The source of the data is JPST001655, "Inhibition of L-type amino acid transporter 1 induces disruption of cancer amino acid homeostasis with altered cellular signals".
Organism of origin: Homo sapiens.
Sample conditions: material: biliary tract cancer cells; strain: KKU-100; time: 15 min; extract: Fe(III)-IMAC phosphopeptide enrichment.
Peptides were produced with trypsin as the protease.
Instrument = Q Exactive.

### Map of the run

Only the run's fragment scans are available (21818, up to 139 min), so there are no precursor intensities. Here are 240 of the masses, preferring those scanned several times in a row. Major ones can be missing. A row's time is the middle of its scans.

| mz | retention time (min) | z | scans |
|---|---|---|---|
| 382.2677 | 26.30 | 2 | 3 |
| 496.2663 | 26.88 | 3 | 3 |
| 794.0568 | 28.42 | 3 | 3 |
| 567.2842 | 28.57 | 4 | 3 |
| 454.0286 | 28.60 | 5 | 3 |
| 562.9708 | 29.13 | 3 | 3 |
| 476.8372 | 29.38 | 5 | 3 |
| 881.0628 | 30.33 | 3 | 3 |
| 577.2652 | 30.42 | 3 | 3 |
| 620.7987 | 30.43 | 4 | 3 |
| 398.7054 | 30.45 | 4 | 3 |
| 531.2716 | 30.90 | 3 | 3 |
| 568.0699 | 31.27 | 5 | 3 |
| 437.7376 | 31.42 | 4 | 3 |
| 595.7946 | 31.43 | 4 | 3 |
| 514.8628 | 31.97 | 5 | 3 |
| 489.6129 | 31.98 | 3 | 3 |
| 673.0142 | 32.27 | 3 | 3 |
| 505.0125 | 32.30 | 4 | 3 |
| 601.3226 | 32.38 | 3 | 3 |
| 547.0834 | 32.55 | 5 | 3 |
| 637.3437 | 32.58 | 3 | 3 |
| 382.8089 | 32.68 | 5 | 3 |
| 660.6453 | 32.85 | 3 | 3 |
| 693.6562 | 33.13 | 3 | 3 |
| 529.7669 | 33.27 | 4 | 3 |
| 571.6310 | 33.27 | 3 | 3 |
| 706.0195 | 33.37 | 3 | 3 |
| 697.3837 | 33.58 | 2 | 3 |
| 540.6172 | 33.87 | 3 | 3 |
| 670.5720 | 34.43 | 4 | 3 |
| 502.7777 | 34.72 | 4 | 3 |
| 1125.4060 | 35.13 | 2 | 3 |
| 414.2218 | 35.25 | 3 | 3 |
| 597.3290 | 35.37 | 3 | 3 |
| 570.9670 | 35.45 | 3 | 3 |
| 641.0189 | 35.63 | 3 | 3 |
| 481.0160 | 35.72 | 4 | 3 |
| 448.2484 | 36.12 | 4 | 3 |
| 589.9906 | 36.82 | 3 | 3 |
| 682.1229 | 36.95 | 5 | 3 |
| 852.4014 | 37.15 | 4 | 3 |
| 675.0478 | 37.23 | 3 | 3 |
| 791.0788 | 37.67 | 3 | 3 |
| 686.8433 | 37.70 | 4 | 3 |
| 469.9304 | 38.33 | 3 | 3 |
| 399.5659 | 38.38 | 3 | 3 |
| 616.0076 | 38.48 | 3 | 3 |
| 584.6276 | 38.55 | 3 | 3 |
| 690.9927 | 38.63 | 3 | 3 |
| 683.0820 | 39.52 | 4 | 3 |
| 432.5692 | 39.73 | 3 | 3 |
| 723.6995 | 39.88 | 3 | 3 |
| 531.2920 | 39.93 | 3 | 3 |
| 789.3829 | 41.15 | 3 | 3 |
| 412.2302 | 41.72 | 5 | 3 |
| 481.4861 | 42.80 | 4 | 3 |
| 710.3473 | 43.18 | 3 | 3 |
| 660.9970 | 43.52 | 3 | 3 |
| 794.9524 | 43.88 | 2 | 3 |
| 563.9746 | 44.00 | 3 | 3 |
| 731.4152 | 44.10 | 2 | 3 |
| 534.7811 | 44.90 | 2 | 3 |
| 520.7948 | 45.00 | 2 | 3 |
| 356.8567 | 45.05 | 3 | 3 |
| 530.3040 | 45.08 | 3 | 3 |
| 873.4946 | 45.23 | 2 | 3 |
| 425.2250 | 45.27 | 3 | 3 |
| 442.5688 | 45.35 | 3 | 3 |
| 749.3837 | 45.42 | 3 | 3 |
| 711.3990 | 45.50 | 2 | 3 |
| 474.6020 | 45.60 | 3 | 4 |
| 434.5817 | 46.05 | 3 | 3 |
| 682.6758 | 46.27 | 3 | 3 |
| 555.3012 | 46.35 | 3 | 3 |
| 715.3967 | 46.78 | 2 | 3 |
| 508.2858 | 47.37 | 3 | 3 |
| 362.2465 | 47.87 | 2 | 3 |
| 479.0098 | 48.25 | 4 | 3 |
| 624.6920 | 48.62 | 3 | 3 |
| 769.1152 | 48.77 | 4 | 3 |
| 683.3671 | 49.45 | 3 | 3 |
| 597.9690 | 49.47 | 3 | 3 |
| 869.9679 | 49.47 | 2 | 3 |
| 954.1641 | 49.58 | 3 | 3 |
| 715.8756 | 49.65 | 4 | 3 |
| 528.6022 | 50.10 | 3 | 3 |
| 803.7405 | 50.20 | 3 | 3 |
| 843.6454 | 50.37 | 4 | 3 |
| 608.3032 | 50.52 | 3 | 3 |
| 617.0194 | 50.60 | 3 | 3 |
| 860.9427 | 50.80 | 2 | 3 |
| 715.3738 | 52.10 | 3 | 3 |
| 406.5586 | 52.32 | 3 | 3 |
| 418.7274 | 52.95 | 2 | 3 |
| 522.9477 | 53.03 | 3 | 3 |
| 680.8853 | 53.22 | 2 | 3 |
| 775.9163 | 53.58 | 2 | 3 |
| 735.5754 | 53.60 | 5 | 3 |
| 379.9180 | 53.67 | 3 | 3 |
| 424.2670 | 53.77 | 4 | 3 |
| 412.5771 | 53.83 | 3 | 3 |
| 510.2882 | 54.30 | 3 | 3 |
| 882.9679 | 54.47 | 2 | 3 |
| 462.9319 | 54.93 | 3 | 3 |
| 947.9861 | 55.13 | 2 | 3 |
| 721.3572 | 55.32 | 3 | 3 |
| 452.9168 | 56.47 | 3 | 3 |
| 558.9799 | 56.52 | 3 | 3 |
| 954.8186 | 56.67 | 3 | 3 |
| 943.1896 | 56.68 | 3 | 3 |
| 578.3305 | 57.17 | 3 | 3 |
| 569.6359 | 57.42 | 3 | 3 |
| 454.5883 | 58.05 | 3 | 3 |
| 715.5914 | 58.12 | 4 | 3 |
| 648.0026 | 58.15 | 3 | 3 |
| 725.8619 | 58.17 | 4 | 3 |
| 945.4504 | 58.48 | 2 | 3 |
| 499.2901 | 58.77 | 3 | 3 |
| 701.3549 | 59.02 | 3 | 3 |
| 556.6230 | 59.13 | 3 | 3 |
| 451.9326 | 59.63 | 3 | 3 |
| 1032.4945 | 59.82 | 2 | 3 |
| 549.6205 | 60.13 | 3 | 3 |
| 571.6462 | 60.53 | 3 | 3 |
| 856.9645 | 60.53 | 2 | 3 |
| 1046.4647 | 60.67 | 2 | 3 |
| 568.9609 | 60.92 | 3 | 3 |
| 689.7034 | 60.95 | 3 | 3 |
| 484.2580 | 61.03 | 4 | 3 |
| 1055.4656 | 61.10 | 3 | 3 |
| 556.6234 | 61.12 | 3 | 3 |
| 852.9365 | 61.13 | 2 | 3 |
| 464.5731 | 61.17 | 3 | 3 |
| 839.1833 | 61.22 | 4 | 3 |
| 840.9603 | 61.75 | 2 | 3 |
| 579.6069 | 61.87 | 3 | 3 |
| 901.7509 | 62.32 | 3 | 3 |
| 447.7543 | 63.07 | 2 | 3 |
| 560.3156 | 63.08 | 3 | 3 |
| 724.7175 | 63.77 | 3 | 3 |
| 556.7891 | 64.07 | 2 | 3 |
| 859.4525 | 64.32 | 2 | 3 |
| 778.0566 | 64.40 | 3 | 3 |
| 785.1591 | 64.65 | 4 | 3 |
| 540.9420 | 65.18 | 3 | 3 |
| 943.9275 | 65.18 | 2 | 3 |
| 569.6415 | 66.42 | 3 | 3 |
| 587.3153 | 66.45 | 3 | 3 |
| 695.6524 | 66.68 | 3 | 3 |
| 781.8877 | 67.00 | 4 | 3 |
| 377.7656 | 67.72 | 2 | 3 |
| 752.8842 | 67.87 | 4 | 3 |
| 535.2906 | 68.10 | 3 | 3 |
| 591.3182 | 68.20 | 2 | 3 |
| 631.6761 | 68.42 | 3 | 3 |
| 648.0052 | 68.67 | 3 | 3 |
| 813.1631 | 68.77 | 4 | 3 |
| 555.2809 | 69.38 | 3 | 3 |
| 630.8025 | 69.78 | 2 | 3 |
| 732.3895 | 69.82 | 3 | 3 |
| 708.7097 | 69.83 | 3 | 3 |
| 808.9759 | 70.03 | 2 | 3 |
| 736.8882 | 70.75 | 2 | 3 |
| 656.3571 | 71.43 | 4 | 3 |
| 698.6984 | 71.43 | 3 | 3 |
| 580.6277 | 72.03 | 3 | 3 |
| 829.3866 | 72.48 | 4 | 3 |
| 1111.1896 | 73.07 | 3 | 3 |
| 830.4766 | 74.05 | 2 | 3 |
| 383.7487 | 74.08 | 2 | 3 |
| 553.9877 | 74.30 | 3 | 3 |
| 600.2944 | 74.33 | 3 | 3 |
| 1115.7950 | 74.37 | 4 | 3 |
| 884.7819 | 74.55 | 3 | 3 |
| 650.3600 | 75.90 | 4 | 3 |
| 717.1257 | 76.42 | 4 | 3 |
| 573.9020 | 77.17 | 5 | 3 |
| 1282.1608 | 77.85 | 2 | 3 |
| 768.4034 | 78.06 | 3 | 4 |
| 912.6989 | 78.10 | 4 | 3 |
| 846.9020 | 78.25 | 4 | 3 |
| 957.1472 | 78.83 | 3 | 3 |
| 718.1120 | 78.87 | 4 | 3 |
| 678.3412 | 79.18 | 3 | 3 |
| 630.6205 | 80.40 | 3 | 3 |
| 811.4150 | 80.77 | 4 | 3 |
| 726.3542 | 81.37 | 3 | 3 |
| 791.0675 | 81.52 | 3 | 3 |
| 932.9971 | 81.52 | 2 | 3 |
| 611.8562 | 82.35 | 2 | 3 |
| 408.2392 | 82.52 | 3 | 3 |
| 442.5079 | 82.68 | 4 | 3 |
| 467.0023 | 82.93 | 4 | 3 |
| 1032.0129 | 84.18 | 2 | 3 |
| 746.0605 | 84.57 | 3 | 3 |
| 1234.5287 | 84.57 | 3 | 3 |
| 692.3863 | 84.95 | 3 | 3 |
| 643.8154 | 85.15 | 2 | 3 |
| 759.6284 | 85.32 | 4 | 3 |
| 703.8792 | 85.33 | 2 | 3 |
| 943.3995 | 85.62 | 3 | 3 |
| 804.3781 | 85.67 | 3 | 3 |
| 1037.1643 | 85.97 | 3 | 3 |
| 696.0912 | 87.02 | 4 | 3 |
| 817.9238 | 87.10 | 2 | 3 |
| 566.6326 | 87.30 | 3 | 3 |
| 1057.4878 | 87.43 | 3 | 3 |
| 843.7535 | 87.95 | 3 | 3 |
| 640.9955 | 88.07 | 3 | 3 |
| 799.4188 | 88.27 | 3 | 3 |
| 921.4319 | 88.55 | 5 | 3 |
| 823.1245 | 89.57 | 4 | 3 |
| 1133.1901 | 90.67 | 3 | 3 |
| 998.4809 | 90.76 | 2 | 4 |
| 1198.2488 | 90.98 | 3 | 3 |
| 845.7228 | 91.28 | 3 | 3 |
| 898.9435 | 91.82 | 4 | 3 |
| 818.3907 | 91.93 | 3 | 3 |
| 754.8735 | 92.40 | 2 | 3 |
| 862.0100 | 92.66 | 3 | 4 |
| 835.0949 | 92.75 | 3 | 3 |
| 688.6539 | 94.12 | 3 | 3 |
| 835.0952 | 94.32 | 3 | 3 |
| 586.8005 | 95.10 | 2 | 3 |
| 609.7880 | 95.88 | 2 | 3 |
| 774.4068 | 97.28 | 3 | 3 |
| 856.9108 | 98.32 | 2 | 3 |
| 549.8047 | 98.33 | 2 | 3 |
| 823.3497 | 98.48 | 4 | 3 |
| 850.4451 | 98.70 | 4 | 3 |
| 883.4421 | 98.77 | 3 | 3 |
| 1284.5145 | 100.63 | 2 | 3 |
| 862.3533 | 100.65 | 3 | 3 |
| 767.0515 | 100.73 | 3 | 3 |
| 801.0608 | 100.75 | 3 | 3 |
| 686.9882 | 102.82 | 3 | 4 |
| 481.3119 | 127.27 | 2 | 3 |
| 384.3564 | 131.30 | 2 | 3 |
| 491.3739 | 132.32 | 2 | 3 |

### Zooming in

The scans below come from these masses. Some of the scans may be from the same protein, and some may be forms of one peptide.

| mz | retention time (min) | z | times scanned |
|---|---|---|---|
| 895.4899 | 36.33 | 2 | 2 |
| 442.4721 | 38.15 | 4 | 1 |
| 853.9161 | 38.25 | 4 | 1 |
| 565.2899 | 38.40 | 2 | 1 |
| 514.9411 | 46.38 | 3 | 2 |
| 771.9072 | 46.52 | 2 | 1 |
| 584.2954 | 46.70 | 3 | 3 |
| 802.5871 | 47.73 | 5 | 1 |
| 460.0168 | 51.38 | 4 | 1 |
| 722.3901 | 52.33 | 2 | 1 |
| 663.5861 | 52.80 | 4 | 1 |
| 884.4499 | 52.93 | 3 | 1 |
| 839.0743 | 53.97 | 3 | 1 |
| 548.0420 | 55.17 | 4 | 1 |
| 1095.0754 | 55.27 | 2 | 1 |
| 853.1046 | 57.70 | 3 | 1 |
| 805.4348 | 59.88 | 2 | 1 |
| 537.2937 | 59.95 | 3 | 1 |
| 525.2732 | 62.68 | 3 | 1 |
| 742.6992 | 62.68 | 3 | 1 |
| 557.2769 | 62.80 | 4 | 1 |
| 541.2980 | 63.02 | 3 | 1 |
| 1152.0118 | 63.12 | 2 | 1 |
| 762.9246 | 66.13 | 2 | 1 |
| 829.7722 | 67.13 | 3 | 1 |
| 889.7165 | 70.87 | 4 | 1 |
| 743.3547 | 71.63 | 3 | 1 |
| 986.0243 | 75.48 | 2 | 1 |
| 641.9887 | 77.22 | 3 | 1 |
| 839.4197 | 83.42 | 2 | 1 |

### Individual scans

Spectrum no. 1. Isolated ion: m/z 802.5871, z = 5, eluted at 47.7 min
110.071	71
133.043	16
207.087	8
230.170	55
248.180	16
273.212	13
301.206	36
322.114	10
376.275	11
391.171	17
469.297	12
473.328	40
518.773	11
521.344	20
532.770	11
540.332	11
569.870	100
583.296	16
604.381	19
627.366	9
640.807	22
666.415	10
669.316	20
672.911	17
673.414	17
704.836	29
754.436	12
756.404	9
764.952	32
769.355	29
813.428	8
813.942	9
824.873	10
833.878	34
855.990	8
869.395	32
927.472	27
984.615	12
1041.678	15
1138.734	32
Putative peptide: [TMT6plex]-APAASEGNHTDGAEEAAGSC[Carbamidomethyl]AQAPSHS[Phospho]PPNK[TMT6plex]PK[TMT6plex]
Estimated probability: 98%
Could also be: n/a
Source protein: Ubiquitin carboxyl-terminal hydrolase BAP1 (BAP1, Q92560)
Matched peaks: 110.071 = immonium H, 133.043 = immonium C(cam), 230.170 = cleaved tag, 273.212 = a1, 301.206 = b1, 376.275 = y1, 469.297 = b3, 473.328 = y2, 521.344 = y5++, 532.770 = b9++, 540.332 = b4, 569.870 = y6++, 583.296 = b10++, 604.381 = y7-H3PO4++, 627.366 = b5, 640.807 = b11++, 666.415 = internal PPNK[TMT6plex], 669.316 = b12++, 672.911 = y8-H3PO4++, 673.414 = y8-H3PO4++ iso1, 704.836 = b13++, 756.404 = b6, 764.952 = y10-H3PO4++, 769.355 = b14++, 813.428 = b7, 813.942 = y10++, 824.873 = b15-H2O++, 833.878 = b15++, 869.395 = b16++, 927.472 = b8, 1041.678 = y5, 1138.734 = y6

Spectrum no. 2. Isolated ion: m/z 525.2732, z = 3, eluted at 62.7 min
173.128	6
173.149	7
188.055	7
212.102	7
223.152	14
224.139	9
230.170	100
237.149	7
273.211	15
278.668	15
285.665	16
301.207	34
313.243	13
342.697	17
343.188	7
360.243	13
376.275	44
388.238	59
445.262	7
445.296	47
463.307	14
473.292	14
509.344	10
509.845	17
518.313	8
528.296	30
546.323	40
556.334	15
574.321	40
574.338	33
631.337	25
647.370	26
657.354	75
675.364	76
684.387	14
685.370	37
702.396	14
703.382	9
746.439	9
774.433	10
Putative peptide: [TMT6plex]-ASWTVQES[Phospho]K[TMT6plex]
Estimated probability: 99%
Could also be: n/a
Source protein: E3 ubiquitin-protein ligase RNF213 (RNF213, Q63HN8)
Matched peaks: 223.152 = y2-H3PO4++, 230.170 = cleaved tag, 273.211 = a1, 301.207 = b1, 360.243 = a2, 376.275 = y1, 388.238 = b2, 445.296 = y2-H3PO4, 546.323 = a3, 574.321 = b3, 574.338 = y3-H3PO4, 647.370 = a4, 657.354 = b4-H2O, 675.364 = b4, 702.396 = y4-H3PO4, 746.439 = a5, 774.433 = b5

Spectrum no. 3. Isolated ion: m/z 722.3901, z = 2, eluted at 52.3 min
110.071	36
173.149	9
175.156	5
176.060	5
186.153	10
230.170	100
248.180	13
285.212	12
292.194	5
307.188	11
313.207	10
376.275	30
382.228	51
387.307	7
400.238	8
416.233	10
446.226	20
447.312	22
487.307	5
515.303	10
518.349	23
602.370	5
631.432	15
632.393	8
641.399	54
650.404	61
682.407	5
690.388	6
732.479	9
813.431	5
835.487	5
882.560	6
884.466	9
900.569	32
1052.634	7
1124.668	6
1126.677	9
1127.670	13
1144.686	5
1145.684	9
Putative peptide: [TMT6plex]-M[Oxidation]S[Phospho]PATIAAK[TMT6plex]
Estimated probability: 99%
Could also be: n/a
Source protein: Protein MTSS 2 (MTSS2, Q765P7)
Matched peaks: 230.170 = cleaved tag, 376.275 = y1, 446.226 = b2-H3PO4, 447.312 = y2, 518.349 = y3, 631.432 = y4, 690.388 = precursor-CH4SO++, 732.479 = y5, 882.560 = y7-H2O, 900.569 = y7

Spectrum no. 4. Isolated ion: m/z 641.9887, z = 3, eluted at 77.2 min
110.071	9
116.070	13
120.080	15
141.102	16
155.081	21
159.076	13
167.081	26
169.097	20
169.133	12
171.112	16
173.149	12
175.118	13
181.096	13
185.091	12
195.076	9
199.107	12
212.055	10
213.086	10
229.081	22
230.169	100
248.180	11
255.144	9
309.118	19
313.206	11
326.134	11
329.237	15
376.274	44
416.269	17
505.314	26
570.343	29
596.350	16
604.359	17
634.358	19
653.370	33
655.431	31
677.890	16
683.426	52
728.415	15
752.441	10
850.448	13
Putative peptide: unknown

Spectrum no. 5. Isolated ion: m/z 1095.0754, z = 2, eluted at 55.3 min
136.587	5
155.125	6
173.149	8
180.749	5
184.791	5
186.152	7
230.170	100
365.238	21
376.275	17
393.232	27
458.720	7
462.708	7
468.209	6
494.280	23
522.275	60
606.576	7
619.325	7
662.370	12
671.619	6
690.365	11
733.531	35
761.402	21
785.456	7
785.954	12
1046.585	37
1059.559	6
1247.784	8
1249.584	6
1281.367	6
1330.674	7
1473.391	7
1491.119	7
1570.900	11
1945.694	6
Putative peptide: [TMT6plex]-YEPAAVS[Phospho]EQGDK[TMT6plex]K[TMT6plex]
Estimated probability: 99%
Could also be: n/a
Source protein: Sodium/potassium-transporting ATPase subunit alpha-1 (ATP1A1, P05023)
Matched peaks: 230.170 = cleaved tag, 365.238 = a1, 376.275 = y1, 393.232 = b1, 494.280 = a2, 522.275 = b2, 619.325 = b3, 662.370 = a4, 690.365 = b4, 733.531 = y2, 761.402 = b5, 785.456 = y11-H3PO4++, 785.954 = y11-H3PO4++ iso1

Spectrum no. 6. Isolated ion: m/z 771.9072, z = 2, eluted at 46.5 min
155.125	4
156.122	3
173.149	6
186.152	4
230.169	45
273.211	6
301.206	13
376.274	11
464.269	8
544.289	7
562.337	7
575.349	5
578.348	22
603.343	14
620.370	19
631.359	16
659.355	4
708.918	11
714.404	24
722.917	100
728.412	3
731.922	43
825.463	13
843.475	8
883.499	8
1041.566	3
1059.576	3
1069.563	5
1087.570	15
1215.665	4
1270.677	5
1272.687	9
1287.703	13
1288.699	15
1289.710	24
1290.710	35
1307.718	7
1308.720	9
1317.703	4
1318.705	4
Putative peptide: [TMT6plex]-AYRPPS[Phospho]GEK[TMT6plex]
Estimated probability: 99%
Could also be: n/a
Source protein: NK-tumor recognition protein (NKTR, P30414)
Matched peaks: 230.169 = cleaved tag, 273.211 = a1, 301.206 = b1, 376.274 = y1, 464.269 = b2, 562.337 = y3, 603.343 = b3-NH3, 620.370 = b3, 631.359 = y4-H3PO4, 722.917 = precursor-H3PO4++, 728.412 = y5-H3PO4, 825.463 = y6-H3PO4, 883.499 = b6-H3PO4, 1069.563 = b8-H3PO4

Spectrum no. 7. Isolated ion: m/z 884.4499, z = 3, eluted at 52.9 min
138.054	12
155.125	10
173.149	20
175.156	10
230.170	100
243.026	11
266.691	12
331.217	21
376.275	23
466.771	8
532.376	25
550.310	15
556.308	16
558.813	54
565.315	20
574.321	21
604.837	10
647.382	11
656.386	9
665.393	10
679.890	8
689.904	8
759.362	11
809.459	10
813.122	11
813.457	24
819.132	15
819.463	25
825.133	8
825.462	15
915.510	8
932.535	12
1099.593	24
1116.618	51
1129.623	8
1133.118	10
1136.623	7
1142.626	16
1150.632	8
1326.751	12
Putative peptide: [TMT6plex]-TSS[Phospho]K[TMT6plex]ESS[Phospho]PIPSPTSDRK[TMT6plex]
Estimated probability: 25%
Could also be: [TMT6plex]-TS[Phospho]SK[TMT6plex]ESS[Phospho]PIPSPTSDRK[TMT6plex] (prob. 25%); [TMT6plex]-TSSK[TMT6plex]ES[Phospho]S[Phospho]PIPSPTSDRK[TMT6plex] (prob. 20%); [TMT6plex]-TS[Phospho]S[Phospho]K[TMT6plex]ESSPIPSPTSDRK[TMT6plex] (prob. 5%); none of these (prob. 25%)
Source protein: Spectrin beta chain, non-erythrocytic 1 (SPTBN1, Q01082), if the peptide is right
Matched peaks (best match): 230.170 = cleaved tag, 266.691 = y2++, 331.217 = b1, 376.275 = y1, 466.771 = y6++, 532.376 = y2, 558.813 = y8++, 759.362 = b9-H2O++, 915.510 = y6-NH3, 932.535 = y6, 1099.593 = y8-NH3, 1116.618 = y8, 1326.751 = y10

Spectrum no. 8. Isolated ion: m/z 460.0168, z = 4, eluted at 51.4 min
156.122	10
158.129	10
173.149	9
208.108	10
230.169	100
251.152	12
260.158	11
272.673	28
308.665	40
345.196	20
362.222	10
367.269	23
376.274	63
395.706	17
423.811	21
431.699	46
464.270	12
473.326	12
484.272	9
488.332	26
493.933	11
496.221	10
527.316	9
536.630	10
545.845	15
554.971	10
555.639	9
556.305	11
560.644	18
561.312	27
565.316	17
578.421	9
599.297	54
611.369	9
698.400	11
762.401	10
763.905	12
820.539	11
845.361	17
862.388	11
Putative peptide: [TMT6plex]-DRDMDELK[TMT6plex]K[TMT6plex]
Estimated probability: 99%
Could also be: n/a
Source protein: Sodium/potassium-transporting ATPase subunit alpha-1 (ATP1A1, P05023)
Matched peaks: 230.169 = cleaved tag, 251.152 = b2++, 308.665 = b3++, 345.196 = b1, 367.269 = y2++, 376.274 = y1, 423.811 = y3++, 431.699 = b5++, 484.272 = b2-NH3, 488.332 = y4++, 496.221 = b6++, 545.845 = y5++, 599.297 = b3-NH3, 611.369 = y6++, 845.361 = b5-NH3, 862.388 = b5

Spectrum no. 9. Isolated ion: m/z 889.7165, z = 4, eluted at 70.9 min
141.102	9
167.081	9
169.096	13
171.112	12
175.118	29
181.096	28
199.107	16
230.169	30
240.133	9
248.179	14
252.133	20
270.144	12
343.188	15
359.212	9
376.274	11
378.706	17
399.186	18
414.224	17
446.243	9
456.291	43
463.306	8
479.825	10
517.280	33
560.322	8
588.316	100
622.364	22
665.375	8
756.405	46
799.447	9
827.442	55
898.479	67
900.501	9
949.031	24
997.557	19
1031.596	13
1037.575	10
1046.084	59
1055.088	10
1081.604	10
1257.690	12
Putative peptide: [TMT6plex]-ESAAPAAAPTAEAPPPSVVTRPEPQALPS[Phospho]PAIR
Estimated probability: 99%
Could also be: n/a
Source protein: Probable ATP-dependent RNA helicase DDX17 (DDX17, Q92841)
Matched peaks: 141.102 = internal AP-CO, 169.096 = internal AP, 171.112 = internal PT-CO, 175.118 = y1, 181.096 = internal PT-H2O, 199.107 = internal PT, 230.169 = cleaved tag, 240.133 = internal AAP, 252.133 = internal APT-H2O, 270.144 = internal APT, 359.212 = b1, 399.186 = internal PTAE, 446.243 = b2, 456.291 = y4, 517.280 = b3, 560.322 = a4, 588.316 = b4, 622.364 = y6-H3PO4, 756.405 = b6, 799.447 = a7, 827.442 = b7, 898.479 = b8, 900.501 = y17-H3PO4++, 949.031 = y18-H3PO4++, 997.557 = y19-H3PO4++, 1031.596 = y10-H3PO4, 1046.084 = y20-H3PO4++, 1081.604 = y21-H3PO4++, 1257.690 = y12-H3PO4

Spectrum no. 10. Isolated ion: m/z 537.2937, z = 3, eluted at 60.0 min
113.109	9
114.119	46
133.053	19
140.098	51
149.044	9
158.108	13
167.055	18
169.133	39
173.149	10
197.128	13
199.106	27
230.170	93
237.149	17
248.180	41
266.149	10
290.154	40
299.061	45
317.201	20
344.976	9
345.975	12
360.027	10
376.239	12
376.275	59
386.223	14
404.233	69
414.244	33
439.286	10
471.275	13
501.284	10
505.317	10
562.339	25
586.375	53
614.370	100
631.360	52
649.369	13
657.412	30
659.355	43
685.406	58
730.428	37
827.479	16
Putative peptide: [TMT6plex]-SSPLAPVS[Phospho]GEK[TMT6plex]
Estimated probability: 99%
Could also be: n/a
Source protein: Lipase maturation factor 2 (LMF2, Q9BU23)
Matched peaks: 169.133 = internal PV-CO, 197.128 = internal PV, 230.170 = cleaved tag, 317.201 = b1, 376.239 = a2, 376.275 = y1, 386.223 = b2-H2O, 404.233 = b2, 414.244 = y6-H3PO4++, 501.284 = b3, 505.317 = y2, 562.339 = y3, 586.375 = a4, 614.370 = b4, 631.360 = y4-H3PO4, 657.412 = a5, 685.406 = b5, 730.428 = y5-H3PO4, 827.479 = y6-H3PO4

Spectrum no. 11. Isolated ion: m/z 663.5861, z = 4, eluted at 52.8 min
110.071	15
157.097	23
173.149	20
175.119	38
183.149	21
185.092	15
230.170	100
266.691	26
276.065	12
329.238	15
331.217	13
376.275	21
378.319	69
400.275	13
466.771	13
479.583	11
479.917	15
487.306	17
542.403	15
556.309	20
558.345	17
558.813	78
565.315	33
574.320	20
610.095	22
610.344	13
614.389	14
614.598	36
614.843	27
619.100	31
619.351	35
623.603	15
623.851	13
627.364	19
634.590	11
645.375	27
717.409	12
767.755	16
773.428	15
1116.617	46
Putative peptide: [TMT6plex]-TS[Phospho]SK[TMT6plex]ESS[Phospho]PIPSPTSDRK[TMT6plex]
Estimated probability: 25%
Could also be: [TMT6plex]-TSS[Phospho]K[TMT6plex]ESS[Phospho]PIPSPTSDRK[TMT6plex] (prob. 20%); [TMT6plex]-TSSK[TMT6plex]ES[Phospho]S[Phospho]PIPSPTSDRK[TMT6plex] (prob. 20%); [TMT6plex]-TS[Phospho]SK[TMT6plex]ES[Phospho]SPIPSPTSDRK[TMT6plex] (prob. 5%); none of these (prob. 30%)
Source protein: Spectrin beta chain, non-erythrocytic 1 (SPTBN1, Q01082), if the peptide is right
Matched peaks (best match): 230.170 = cleaved tag, 266.691 = y2++, 331.217 = b1, 376.275 = y1, 466.771 = y6++, 558.813 = y8++, 717.409 = y4-NH3, 1116.617 = y8

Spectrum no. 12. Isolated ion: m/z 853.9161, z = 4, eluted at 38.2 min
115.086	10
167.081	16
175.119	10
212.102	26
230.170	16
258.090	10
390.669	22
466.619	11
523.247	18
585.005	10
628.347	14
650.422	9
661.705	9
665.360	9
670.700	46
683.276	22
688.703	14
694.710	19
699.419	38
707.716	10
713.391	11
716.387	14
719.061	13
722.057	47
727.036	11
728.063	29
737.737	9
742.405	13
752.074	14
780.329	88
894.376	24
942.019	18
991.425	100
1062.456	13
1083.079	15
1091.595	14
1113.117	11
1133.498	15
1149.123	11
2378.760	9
Putative peptide: [TMT6plex]-RRPASQK[TMT6plex]DSGAAS[Phospho]EQATAAPNPC[Carbamidomethyl]SSSSR
Estimated probability: 40%
Could also be: [TMT6plex]-RRPASQK[TMT6plex]DS[Phospho]GAASEQATAAPNPC[Carbamidomethyl]SSSSR (prob. 25%); [TMT6plex]-RRPASQK[TMT6plex]DSGAASEQAT[Phospho]AAPNPC[Carbamidomethyl]SSSSR (prob. 25%)
Source protein: Lipase maturation factor 2 (LMF2, Q9BU23)
Matched peaks (best match): 175.119 = y1, 212.102 = internal PN, 230.170 = cleaved tag, 258.090 = internal PC[Carbamidomethyl], 390.669 = y7++, 466.619 = b8+++, 523.247 = y5, 683.276 = y6, 699.419 = b8++, 727.036 = b16+++, 780.329 = y7, 894.376 = y8, 991.425 = y9, 1062.456 = y10, 1091.595 = b17-H3PO4++, 1133.498 = y11

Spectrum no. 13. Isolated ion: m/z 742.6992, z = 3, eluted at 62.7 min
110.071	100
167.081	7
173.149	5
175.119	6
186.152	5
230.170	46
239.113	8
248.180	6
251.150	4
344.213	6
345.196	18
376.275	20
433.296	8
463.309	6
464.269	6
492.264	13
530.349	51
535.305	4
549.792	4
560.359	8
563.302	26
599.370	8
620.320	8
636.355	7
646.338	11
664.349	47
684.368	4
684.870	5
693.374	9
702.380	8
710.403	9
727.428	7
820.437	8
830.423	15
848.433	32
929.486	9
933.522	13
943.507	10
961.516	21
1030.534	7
Putative peptide: [TMT6plex]-DFATPSLHTSDQS[Phospho]PGK[TMT6plex]
Estimated probability: 95%
Could also be: n/a
Source protein: E3 ubiquitin-protein ligase RNF213 (RNF213, Q63HN8)
Matched peaks: 110.071 = immonium H, 230.170 = cleaved tag, 239.113 = internal HT, 251.150 = internal LH, 345.196 = b1, 376.275 = y1, 433.296 = y2, 464.269 = a2, 492.264 = b2, 530.349 = y3, 535.305 = a3, 549.792 = b8++, 563.302 = b3, 599.370 = y4-H3PO4, 636.355 = a4, 646.338 = b4-H2O, 664.349 = b4, 727.428 = y5-H3PO4, 820.437 = a6, 830.423 = b6-H2O, 848.433 = b6, 929.486 = y7-H3PO4, 933.522 = a7, 943.507 = b7-H2O, 961.516 = b7, 1030.534 = y8-H3PO4

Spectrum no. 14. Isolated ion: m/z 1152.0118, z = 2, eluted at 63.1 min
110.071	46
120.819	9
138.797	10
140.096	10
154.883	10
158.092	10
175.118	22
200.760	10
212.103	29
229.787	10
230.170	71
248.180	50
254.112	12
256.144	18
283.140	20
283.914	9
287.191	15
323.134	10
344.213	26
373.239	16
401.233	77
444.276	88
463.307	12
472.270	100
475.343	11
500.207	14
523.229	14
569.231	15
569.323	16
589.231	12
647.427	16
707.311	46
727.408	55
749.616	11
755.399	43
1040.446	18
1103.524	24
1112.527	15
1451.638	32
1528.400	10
Putative peptide: [TMT6plex]-GGGAPWPGGAQTYS[Phospho]PSSTC[Carbamidomethyl]R
Estimated probability: 90%
Could also be: [TMT6plex]-GGGAPWPGGAQT[Phospho]YSPSSTC[Carbamidomethyl]R (prob. 10%)
Source protein: Protein MTSS 2 (MTSS2, Q765P7)
Matched peaks (best match): 158.092 = y1-NH3, 175.118 = y1, 212.103 = internal PGG, 230.170 = cleaved tag, 283.140 = internal GGAP, 287.191 = b1, 344.213 = b2, 373.239 = a3, 401.233 = b3, 444.276 = a4, 472.270 = b4, 523.229 = y4, 569.323 = b5, 707.311 = y6, 727.408 = a6, 755.399 = b6, 1040.446 = y9-H3PO4

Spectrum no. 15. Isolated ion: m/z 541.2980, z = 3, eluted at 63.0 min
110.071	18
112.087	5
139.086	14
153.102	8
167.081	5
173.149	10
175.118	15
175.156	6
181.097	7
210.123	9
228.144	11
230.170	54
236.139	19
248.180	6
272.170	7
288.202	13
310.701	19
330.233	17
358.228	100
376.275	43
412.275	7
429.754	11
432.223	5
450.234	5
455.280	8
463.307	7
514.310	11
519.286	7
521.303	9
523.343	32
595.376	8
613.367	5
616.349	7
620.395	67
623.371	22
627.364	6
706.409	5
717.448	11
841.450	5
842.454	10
Putative peptide: [TMT6plex]-QPPATT[Phospho]PPFK[TMT6plex]
Estimated probability: 80%
Could also be: [TMT6plex]-QPPAT[Phospho]TPPFK[TMT6plex] (prob. 20%)
Source protein: E3 ubiquitin-protein ligase RNF213 (RNF213, Q63HN8)
Matched peaks (best match): 230.170 = cleaved tag, 310.701 = y3++, 330.233 = a1, 358.228 = b1, 376.275 = y1, 455.280 = b2, 523.343 = y2, 595.376 = a4, 620.395 = y3, 623.371 = b4, 706.409 = b5-H2O, 717.448 = y4

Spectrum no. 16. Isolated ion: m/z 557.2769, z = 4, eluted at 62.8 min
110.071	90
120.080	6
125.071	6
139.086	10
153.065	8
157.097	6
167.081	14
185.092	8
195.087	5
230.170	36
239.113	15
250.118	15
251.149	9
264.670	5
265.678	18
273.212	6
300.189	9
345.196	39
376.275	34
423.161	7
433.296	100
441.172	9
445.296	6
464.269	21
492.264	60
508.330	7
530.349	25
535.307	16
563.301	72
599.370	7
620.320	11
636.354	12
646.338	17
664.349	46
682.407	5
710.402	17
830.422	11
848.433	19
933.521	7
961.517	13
The same neutral mass as scan 13, at another charge and at about the same time. Shared peaks include scan 13's b2, b3, b4, b6, b7, y1, y2 and y3.
Putative peptide: [TMT6plex]-DFATPSLHTSDQS[Phospho]PGK[TMT6plex]
Estimated probability: 95%
Could also be: n/a
Source protein: E3 ubiquitin-protein ligase RNF213 (RNF213, Q63HN8)
Matched peaks: 110.071 = immonium H, 120.080 = immonium F, 157.097 = internal PS-CO, 167.081 = internal PS-H2O, 185.092 = internal PS, 230.170 = cleaved tag, 239.113 = internal HT, 251.149 = internal LH, 265.678 = y3++, 300.189 = y4-H3PO4++, 345.196 = b1, 376.275 = y1, 433.296 = y2, 441.172 = internal HTSD, 464.269 = a2, 492.264 = b2, 530.349 = y3, 535.307 = a3, 563.301 = b3, 599.370 = y4-H3PO4, 636.354 = a4, 646.338 = b4-H2O, 664.349 = b4, 830.422 = b6-H2O, 848.433 = b6, 933.521 = a7, 961.517 = b7

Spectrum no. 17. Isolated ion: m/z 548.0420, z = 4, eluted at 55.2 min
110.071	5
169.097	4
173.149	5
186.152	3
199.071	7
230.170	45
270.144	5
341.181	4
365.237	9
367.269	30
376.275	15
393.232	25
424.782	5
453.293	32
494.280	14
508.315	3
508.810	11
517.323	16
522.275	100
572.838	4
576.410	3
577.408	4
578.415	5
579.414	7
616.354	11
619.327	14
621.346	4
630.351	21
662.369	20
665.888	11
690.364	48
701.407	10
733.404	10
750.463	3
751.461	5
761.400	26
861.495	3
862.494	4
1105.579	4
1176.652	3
The same neutral mass as scan 5, in a different charge state and at about the same time. The peaks in common include scan 5's b1, b2, b3, b4, b5 and y1.
Putative peptide: [TMT6plex]-YEPAAVS[Phospho]EQGDK[TMT6plex]K[TMT6plex]
Estimated probability: 99%
Could also be: n/a
Source protein: Sodium/potassium-transporting ATPase subunit alpha-1 (ATP1A1, P05023)
Matched peaks: 169.097 = internal PA, 230.170 = cleaved tag, 365.237 = a1, 367.269 = y2++, 376.275 = y1, 393.232 = b1, 424.782 = y3++, 453.293 = y4++, 494.280 = a2, 508.315 = y5-H2O++, 508.810 = y5-NH3++, 517.323 = y5++, 522.275 = b2, 572.838 = y6-H2O++, 616.354 = y7-H3PO4++, 619.327 = b3, 662.369 = a4, 665.888 = y8-H3PO4++, 690.364 = b4, 701.407 = y9-H3PO4++, 733.404 = a5, 761.400 = b5

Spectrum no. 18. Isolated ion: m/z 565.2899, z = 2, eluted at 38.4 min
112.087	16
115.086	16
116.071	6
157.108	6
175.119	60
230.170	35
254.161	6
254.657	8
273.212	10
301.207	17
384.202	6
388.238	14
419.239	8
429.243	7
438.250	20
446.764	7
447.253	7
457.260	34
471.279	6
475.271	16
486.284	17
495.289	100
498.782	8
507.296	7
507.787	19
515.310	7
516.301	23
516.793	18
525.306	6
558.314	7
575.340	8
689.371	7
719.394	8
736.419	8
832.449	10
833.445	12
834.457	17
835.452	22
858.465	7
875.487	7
Putative peptide: [TMT6plex]-ASS[Phospho]PFRR
Estimated probability: 65%
Could also be: none of these (prob. 35%)
Source protein: Nucleolar and coiled-body phosphoprotein 1 (NOLC1, Q14978), if the peptide is right
Matched peaks: 112.087 = immonium R-NH3, 157.108 = y1-H2O, 175.119 = y1, 230.170 = cleaved tag, 273.212 = a1, 301.207 = b1, 388.238 = b2, 429.243 = b6-H3PO4++, 457.260 = b3-H3PO4, 516.301 = precursor-H3PO4++, 558.314 = y4-NH3, 575.340 = y4

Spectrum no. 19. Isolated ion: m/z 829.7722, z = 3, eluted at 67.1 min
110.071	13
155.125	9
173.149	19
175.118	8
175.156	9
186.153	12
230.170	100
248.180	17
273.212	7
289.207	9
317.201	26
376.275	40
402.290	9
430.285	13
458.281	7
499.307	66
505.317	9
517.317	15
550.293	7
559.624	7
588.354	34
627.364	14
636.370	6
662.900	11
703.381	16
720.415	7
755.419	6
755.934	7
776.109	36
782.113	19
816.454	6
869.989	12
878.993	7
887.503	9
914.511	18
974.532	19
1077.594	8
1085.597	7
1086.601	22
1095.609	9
Putative peptide: none found

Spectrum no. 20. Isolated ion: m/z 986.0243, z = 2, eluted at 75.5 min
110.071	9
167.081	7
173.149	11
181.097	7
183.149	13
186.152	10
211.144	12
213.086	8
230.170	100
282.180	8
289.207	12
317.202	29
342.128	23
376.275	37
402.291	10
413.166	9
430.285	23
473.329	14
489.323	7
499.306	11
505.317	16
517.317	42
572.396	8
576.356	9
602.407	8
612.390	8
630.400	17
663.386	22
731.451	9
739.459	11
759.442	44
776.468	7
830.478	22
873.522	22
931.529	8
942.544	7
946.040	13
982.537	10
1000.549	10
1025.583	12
Putative peptide: [TMT6plex]-SLSLEATS[Phospho]PLSAEK[TMT6plex]
Estimated probability: 99%
Could also be: n/a
Source protein: Partner and localizer of BRCA2 (PALB2, Q86YC2)
Matched peaks: 183.149 = internal PL-CO, 211.144 = internal PL, 230.170 = cleaved tag, 289.207 = a1, 317.202 = b1, 376.275 = y1, 402.291 = a2, 430.285 = b2, 489.323 = a3, 499.306 = b3-H2O, 505.317 = y2, 517.317 = b3, 576.356 = y3, 602.407 = a4, 612.390 = b4-H2O, 630.400 = b4, 663.386 = y4, 731.451 = a5, 759.442 = b5, 776.468 = y5, 830.478 = b6, 873.522 = y6, 931.529 = b7, 942.544 = y7-H3PO4, 1000.549 = b8-H3PO4

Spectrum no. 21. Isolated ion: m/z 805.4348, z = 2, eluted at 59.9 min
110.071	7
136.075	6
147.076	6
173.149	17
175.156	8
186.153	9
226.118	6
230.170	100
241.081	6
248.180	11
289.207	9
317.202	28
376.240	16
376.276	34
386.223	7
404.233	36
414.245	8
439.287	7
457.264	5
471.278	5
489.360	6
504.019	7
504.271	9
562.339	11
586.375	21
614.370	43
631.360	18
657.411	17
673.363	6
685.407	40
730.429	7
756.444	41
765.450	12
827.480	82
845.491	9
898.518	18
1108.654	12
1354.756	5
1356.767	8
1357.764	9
The same neutral mass as scan 10, at another charge and at about the same time. Recurring here: that scan's b1, b2, b4, b5, y1 and y3.
Putative peptide: [TMT6plex]-SSPLAPVS[Phospho]GEK[TMT6plex]
Estimated probability: 99%
Could also be: n/a
Source protein: Lipase maturation factor 2 (LMF2, Q9BU23)
Matched peaks: 230.170 = cleaved tag, 289.207 = a1, 317.202 = b1, 376.240 = a2, 376.276 = y1, 386.223 = b2-H2O, 404.233 = b2, 414.245 = y6-H3PO4++, 562.339 = y3, 586.375 = a4, 614.370 = b4, 631.360 = y4-H3PO4, 657.411 = a5, 685.407 = b5, 730.429 = y5-H3PO4, 756.444 = precursor-H3PO4++, 827.480 = y6-H3PO4, 898.518 = y7-H3PO4, 1108.654 = y9-H3PO4

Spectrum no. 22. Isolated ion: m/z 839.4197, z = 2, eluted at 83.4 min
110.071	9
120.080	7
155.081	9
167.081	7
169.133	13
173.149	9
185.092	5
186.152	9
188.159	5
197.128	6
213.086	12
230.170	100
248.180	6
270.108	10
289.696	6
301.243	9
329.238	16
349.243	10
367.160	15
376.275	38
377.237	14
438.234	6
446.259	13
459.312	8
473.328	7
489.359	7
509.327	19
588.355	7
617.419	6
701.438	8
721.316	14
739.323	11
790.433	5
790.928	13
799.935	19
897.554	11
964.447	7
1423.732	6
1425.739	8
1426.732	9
Putative peptide: [TMT6plex]-FS[Phospho]C[Carbamidomethyl]DIEQLK[TMT6plex]
Estimated probability: 99%
Could also be: n/a
Source protein: SPATS2-like protein (SPATS2L, Q9NUQ6)
Matched peaks: 120.080 = immonium F, 230.170 = cleaved tag, 349.243 = a1, 376.275 = y1, 377.237 = b1, 446.259 = b2-H3PO4, 489.359 = y2, 617.419 = y3, 721.316 = b4-H3PO4, 790.433 = precursor-H3PO4++

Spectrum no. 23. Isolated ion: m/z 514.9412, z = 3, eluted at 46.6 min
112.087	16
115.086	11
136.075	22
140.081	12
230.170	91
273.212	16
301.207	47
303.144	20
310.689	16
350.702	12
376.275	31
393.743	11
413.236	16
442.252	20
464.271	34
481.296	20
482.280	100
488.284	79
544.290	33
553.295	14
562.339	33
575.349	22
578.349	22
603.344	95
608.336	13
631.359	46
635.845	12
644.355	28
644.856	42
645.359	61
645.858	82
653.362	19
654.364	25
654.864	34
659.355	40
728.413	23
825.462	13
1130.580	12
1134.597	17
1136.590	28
The same neutral mass as scan 6, in a different charge state and at about the same time. Shared peaks include scan 6's b1, b2, y1 and y3.
Putative peptide: [TMT6plex]-AYRPPS[Phospho]GEK[TMT6plex]
Estimated probability: 99%
Could also be: n/a
Source protein: NK-tumor recognition protein (NKTR, P30414)
Matched peaks: 112.087 = immonium R-NH3, 136.075 = immonium Y, 230.170 = cleaved tag, 273.212 = a1, 301.207 = b1, 310.689 = b3++, 350.702 = b4-NH3++, 376.275 = y1, 413.236 = y6-H3PO4++, 442.252 = b6-H3PO4++, 464.271 = b2, 482.280 = precursor-H3PO4+++, 562.339 = y3, 603.344 = b3-NH3, 631.359 = y4-H3PO4, 728.413 = y5-H3PO4, 825.462 = y6-H3PO4

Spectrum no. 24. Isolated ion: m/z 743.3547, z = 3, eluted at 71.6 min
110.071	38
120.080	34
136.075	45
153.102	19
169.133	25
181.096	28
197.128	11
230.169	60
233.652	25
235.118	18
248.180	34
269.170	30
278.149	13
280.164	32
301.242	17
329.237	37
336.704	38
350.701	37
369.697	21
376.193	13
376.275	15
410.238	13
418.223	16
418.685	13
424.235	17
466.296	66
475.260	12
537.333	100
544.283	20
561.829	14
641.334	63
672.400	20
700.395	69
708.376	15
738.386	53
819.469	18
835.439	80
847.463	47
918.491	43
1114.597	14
Putative peptide: [TMT6plex]-VHAYFAPVT[Phospho]PPPS[Phospho]VGGSR
Estimated probability: 99%
Could also be: n/a
Source protein: F-box/LRR-repeat protein 20 (FBXL20, Q96IG2)
Matched peaks: 110.071 = immonium H, 120.080 = immonium F, 136.075 = immonium Y, 169.133 = internal PV-CO, 197.128 = internal PV, 230.169 = cleaved tag, 233.652 = b2++, 269.170 = b3++, 301.242 = a1, 329.237 = b1, 350.701 = b4++, 369.697 = y8-H3PO4++, 376.193 = y4, 418.223 = y9-H3PO4++, 418.685 = y8++, 424.235 = b5++, 466.296 = b2, 475.260 = y5, 537.333 = b3, 544.283 = y6-H3PO4, 641.334 = y7-H3PO4, 672.400 = a4, 700.395 = b4, 738.386 = y8-H3PO4, 819.469 = a5, 835.439 = y9-H3PO4, 847.463 = b5

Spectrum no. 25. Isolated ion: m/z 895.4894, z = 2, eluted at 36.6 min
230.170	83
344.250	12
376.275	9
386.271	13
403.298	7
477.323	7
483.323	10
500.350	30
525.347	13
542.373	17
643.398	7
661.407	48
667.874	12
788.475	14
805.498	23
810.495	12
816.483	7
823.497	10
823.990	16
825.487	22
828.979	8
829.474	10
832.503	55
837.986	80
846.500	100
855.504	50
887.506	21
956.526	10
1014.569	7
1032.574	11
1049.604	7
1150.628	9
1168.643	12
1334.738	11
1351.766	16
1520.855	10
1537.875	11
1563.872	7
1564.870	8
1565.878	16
Putative peptide: [TMT6plex]-RRPPS[Phospho]PEPSTK[TMT6plex]
Estimated probability: 85%
Could also be: [TMT6plex]-RRPPSPEPS[Phospho]TK[TMT6plex] (prob. 15%)
Source protein: Spectrin beta chain, non-erythrocytic 1 (SPTBN1, Q01082)
Matched peaks (best match): 230.170 = cleaved tag, 376.275 = y1, 386.271 = b1, 477.323 = y2, 525.347 = b2-NH3, 542.373 = b2, 643.398 = y4-H2O, 661.407 = y4, 805.498 = b5-H3PO4, 846.500 = precursor-H3PO4++, 887.506 = y6, 956.526 = y7-H3PO4, 1150.628 = y9-H3PO4

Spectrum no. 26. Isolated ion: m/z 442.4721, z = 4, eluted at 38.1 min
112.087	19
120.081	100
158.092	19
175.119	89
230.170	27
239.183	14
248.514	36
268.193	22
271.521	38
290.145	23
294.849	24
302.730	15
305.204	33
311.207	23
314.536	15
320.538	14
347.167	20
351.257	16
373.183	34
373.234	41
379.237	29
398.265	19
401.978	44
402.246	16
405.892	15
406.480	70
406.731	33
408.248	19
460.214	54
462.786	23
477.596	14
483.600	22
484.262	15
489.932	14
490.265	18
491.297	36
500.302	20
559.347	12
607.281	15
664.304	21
Putative peptide: [TMT6plex]-K[TMT6plex]RSEGFS[Phospho]M[Oxidation]DR
Estimated probability: 50%
Could also be: [TMT6plex]-K[TMT6plex]RS[Phospho]EGFSM[Oxidation]DR (prob. 40%)
Source protein: Hepatoma-derived growth factor-related protein 2 (HDGFL2, Q7Z4V5)
Matched peaks (best match): 112.087 = immonium R-NH3, 120.081 = immonium F, 158.092 = y1-NH3, 175.119 = y1, 230.170 = cleaved tag, 248.514 = b2+++, 290.145 = y2, 320.538 = b4+++, 373.183 = y3-CH4SO, 500.302 = b5-NH3++

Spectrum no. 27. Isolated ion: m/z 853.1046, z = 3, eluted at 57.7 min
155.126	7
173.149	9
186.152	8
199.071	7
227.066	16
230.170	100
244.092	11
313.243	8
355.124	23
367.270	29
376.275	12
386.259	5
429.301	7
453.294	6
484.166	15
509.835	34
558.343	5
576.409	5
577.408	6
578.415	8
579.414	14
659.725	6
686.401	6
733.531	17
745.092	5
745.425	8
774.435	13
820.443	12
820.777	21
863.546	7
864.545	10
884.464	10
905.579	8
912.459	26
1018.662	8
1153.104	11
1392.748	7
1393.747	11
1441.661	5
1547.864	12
Putative peptide: [Acetyl]-S[Phospho]DQEAK[TMT6plex]PSTEDLGDK[TMT6plex]K[TMT6plex]
Estimated probability: 99%
Could also be: n/a
Source protein: Small ubiquitin-related modifier 1 (SUMO1, P63165)
Matched peaks: 227.066 = b2-H3PO4, 230.170 = cleaved tag, 244.092 = internal DQ, 355.124 = b3-H3PO4, 367.270 = y2++, 376.275 = y1, 429.301 = internal AK[TMT6plex], 453.294 = y4++, 484.166 = b4-H3PO4, 509.835 = y5++, 558.343 = y6-H2O++, 686.401 = internal QEAK[TMT6plex], 733.531 = y2, 745.092 = y14+++, 745.425 = y14+++ iso1, 774.435 = y10++, 820.443 = precursor-H3PO4+++, 820.777 = precursor-H3PO4+++ iso1, 905.579 = y4, 912.459 = b6-H3PO4, 1018.662 = y5, 1441.661 = b11-H3PO4, 1547.864 = y10

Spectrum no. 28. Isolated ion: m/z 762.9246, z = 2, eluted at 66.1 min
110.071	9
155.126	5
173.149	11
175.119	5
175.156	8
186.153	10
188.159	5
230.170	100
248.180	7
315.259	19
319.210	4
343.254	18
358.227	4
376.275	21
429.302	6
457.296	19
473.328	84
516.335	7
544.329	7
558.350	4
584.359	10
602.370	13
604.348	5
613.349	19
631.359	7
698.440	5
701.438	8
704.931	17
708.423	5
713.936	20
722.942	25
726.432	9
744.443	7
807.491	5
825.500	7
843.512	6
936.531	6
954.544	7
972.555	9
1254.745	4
Putative peptide: [TMT6plex]-LNSS[Phospho]IVEPK[TMT6plex]
Estimated probability: 98%
Could also be: n/a
Source protein: Nuclear factor NF-kappa-B p100 subunit (NFKB2, Q00653)
Matched peaks: 230.170 = cleaved tag, 315.259 = a1, 343.254 = b1, 376.275 = y1, 429.302 = a2, 457.296 = b2, 473.328 = y2, 516.335 = a3, 544.329 = b3, 584.359 = y3-H2O, 602.370 = y3, 613.349 = b4-H3PO4, 701.438 = y4, 713.936 = precursor-H3PO4++, 726.432 = b5-H3PO4, 825.500 = b6-H3PO4, 954.544 = b7-H3PO4

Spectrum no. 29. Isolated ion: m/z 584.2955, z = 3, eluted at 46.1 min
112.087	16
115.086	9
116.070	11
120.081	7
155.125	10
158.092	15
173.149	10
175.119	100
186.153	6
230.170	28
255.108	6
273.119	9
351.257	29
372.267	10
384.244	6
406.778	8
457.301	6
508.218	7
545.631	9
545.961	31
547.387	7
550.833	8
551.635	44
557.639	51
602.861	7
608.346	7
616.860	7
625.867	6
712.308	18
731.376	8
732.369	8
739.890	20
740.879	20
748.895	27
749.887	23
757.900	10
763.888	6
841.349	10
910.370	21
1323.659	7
Putative peptide: [TMT6plex]-K[TMT6plex]RS[Phospho]EGFSMDR
Estimated probability: 99%
Could also be: n/a
Source protein: Hepatoma-derived growth factor-related protein 2 (HDGFL2, Q7Z4V5)
Matched peaks: 112.087 = immonium R-NH3, 120.081 = immonium F, 158.092 = y1-NH3, 175.119 = y1, 230.170 = cleaved tag, 273.119 = y2-NH3, 372.267 = b2++, 406.778 = b3-H3PO4++, 508.218 = y4, 551.635 = precursor-H3PO4+++, 616.860 = b7-H3PO4++, 712.308 = y6, 739.890 = b9-H3PO4++, 841.349 = y7, 910.370 = y8-H3PO4

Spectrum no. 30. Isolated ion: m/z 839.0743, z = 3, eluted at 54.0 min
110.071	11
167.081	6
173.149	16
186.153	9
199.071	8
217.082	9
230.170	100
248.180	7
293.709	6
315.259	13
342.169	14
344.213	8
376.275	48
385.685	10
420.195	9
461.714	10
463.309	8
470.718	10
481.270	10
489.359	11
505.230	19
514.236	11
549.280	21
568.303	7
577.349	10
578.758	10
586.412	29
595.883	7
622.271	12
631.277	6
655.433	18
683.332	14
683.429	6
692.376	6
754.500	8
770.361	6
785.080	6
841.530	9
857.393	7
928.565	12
Putative peptide: [TMT6plex]-NHSDSSTSESEVSSVS[Phospho]PLK[TMT6plex]
Estimated probability: 98%
Could also be: n/a
Source protein: Serine/threonine-protein phosphatase 4 regulatory subunit 2 (PPP4R2, Q9NY27)
Matched peaks: 110.071 = immonium H, 199.071 = internal SE-H2O, 217.082 = internal SE, 230.170 = cleaved tag, 293.709 = y3++, 342.169 = b4++, 344.213 = b1, 376.275 = y1, 385.685 = b5++, 420.195 = b6-H2O++, 470.718 = b7-H2O++, 481.270 = b2, 489.359 = y2, 514.236 = b8-H2O++, 568.303 = b3, 578.758 = b9-H2O++, 586.412 = y3, 622.271 = b10-H2O++, 631.277 = b10++, 655.433 = y4-H3PO4, 683.332 = b4, 754.500 = y5-H3PO4, 770.361 = b5, 841.530 = y6-H3PO4, 857.393 = b6, 928.565 = y7-H3PO4

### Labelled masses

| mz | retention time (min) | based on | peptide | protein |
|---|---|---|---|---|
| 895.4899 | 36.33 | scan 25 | [TMT6plex]-RRPPS[Phospho]PEPSTK[TMT6plex] (site uncertain) | SPTBN1 |
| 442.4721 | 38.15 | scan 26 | [TMT6plex]-K[TMT6plex]RSEGFS[Phospho]M[Oxidation]DR (site uncertain) | HDGFL2 |
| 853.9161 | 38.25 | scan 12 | [TMT6plex]-RRPASQK[TMT6plex]DSGAAS[Phospho]EQATAAPNPC[Carbamidomethyl]SSSSR (site uncertain) | LMF2 |
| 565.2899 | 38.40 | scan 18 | [TMT6plex]-ASS[Phospho]PFRR (uncertain) | NOLC1, if the peptide is right |
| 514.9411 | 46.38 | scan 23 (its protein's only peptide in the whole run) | [TMT6plex]-AYRPPS[Phospho]GEK[TMT6plex] | NKTR (rests on one peptide) |
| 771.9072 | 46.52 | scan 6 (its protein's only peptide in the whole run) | [TMT6plex]-AYRPPS[Phospho]GEK[TMT6plex] | NKTR (rests on one peptide) |
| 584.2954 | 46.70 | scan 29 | [TMT6plex]-K[TMT6plex]RS[Phospho]EGFSMDR | HDGFL2 |
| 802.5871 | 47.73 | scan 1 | [TMT6plex]-APAASEGNHTDGAEEAAGSC[Carbamidomethyl]AQAPSHS[Phospho]PPNK[TMT6plex]PK[TMT6plex] | BAP1 |
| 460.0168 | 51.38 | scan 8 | [TMT6plex]-DRDMDELK[TMT6plex]K[TMT6plex] | ATP1A1 |
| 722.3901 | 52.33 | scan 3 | [TMT6plex]-M[Oxidation]S[Phospho]PATIAAK[TMT6plex] | MTSS2 |
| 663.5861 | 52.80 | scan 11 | [TMT6plex]-TS[Phospho]SK[TMT6plex]ESS[Phospho]PIPSPTSDRK[TMT6plex] (only a guess) | SPTBN1, if the peptide is right |
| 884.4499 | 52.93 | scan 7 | [TMT6plex]-TSS[Phospho]K[TMT6plex]ESS[Phospho]PIPSPTSDRK[TMT6plex] (only a guess) | SPTBN1, if the peptide is right |
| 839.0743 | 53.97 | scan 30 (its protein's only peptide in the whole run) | [TMT6plex]-NHSDSSTSESEVSSVS[Phospho]PLK[TMT6plex] | PPP4R2 (rests on one peptide) |
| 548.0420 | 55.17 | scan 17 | [TMT6plex]-YEPAAVS[Phospho]EQGDK[TMT6plex]K[TMT6plex] | ATP1A1 |
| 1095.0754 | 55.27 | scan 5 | [TMT6plex]-YEPAAVS[Phospho]EQGDK[TMT6plex]K[TMT6plex] | ATP1A1 |
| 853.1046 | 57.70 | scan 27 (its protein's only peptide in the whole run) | [Acetyl]-S[Phospho]DQEAK[TMT6plex]PSTEDLGDK[TMT6plex]K[TMT6plex] | SUMO1 (rests on one peptide) |
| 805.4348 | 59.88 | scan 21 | [TMT6plex]-SSPLAPVS[Phospho]GEK[TMT6plex] | LMF2 |
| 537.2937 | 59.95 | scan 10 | [TMT6plex]-SSPLAPVS[Phospho]GEK[TMT6plex] | LMF2 |
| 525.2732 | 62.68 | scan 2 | [TMT6plex]-ASWTVQES[Phospho]K[TMT6plex] | RNF213 |
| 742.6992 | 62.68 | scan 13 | [TMT6plex]-DFATPSLHTSDQS[Phospho]PGK[TMT6plex] | RNF213 |
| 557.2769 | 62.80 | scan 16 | [TMT6plex]-DFATPSLHTSDQS[Phospho]PGK[TMT6plex] | RNF213 |
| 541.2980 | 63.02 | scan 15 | [TMT6plex]-QPPATT[Phospho]PPFK[TMT6plex] (site uncertain) | RNF213 |
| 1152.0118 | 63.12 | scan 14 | [TMT6plex]-GGGAPWPGGAQTYS[Phospho]PSSTC[Carbamidomethyl]R (site uncertain) | MTSS2 |
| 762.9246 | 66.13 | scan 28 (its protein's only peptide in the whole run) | [TMT6plex]-LNSS[Phospho]IVEPK[TMT6plex] | NFKB2 (rests on one peptide) |
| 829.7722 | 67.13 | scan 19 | no label | - |
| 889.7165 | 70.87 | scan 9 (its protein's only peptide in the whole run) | [TMT6plex]-ESAAPAAAPTAEAPPPSVVTRPEPQALPS[Phospho]PAIR | DDX17 (rests on one peptide) |
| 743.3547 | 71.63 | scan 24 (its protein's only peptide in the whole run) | [TMT6plex]-VHAYFAPVT[Phospho]PPPS[Phospho]VGGSR | FBXL20 (rests on one peptide) |
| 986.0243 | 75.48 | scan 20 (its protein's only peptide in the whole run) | [TMT6plex]-SLSLEATS[Phospho]PLSAEK[TMT6plex] | PALB2 (rests on one peptide) |
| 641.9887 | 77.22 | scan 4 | no label | - |
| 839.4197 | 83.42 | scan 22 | [TMT6plex]-FS[Phospho]C[Carbamidomethyl]DIEQLK[TMT6plex] | SPATS2L |

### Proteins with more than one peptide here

- Scans 2, 13, 15 and 16: 3 peptides of E3 ubiquitin-protein ligase RNF213 (RNF213, Q63HN8). These scans cover residues 81-89, 298-307 and 2261-2276 of its 5207 residues.
- Scans 3 and 14: 2 peptides of Protein MTSS 2 (MTSS2, Q765P7). These scans cover residues 287-306 and 427-435 of its 747 residues.
- Scans 5, 8 and 17: 2 peptides of Sodium/potassium-transporting ATPase subunit alpha-1 (ATP1A1, P05023). These scans cover residues 10-22 and 29-37 of its 1023 residues.
- Scans 10, 12 and 21: 2 peptides of Lipase maturation factor 2 (LMF2, Q9BU23). These scans cover residues 663-701 of its 707 residues.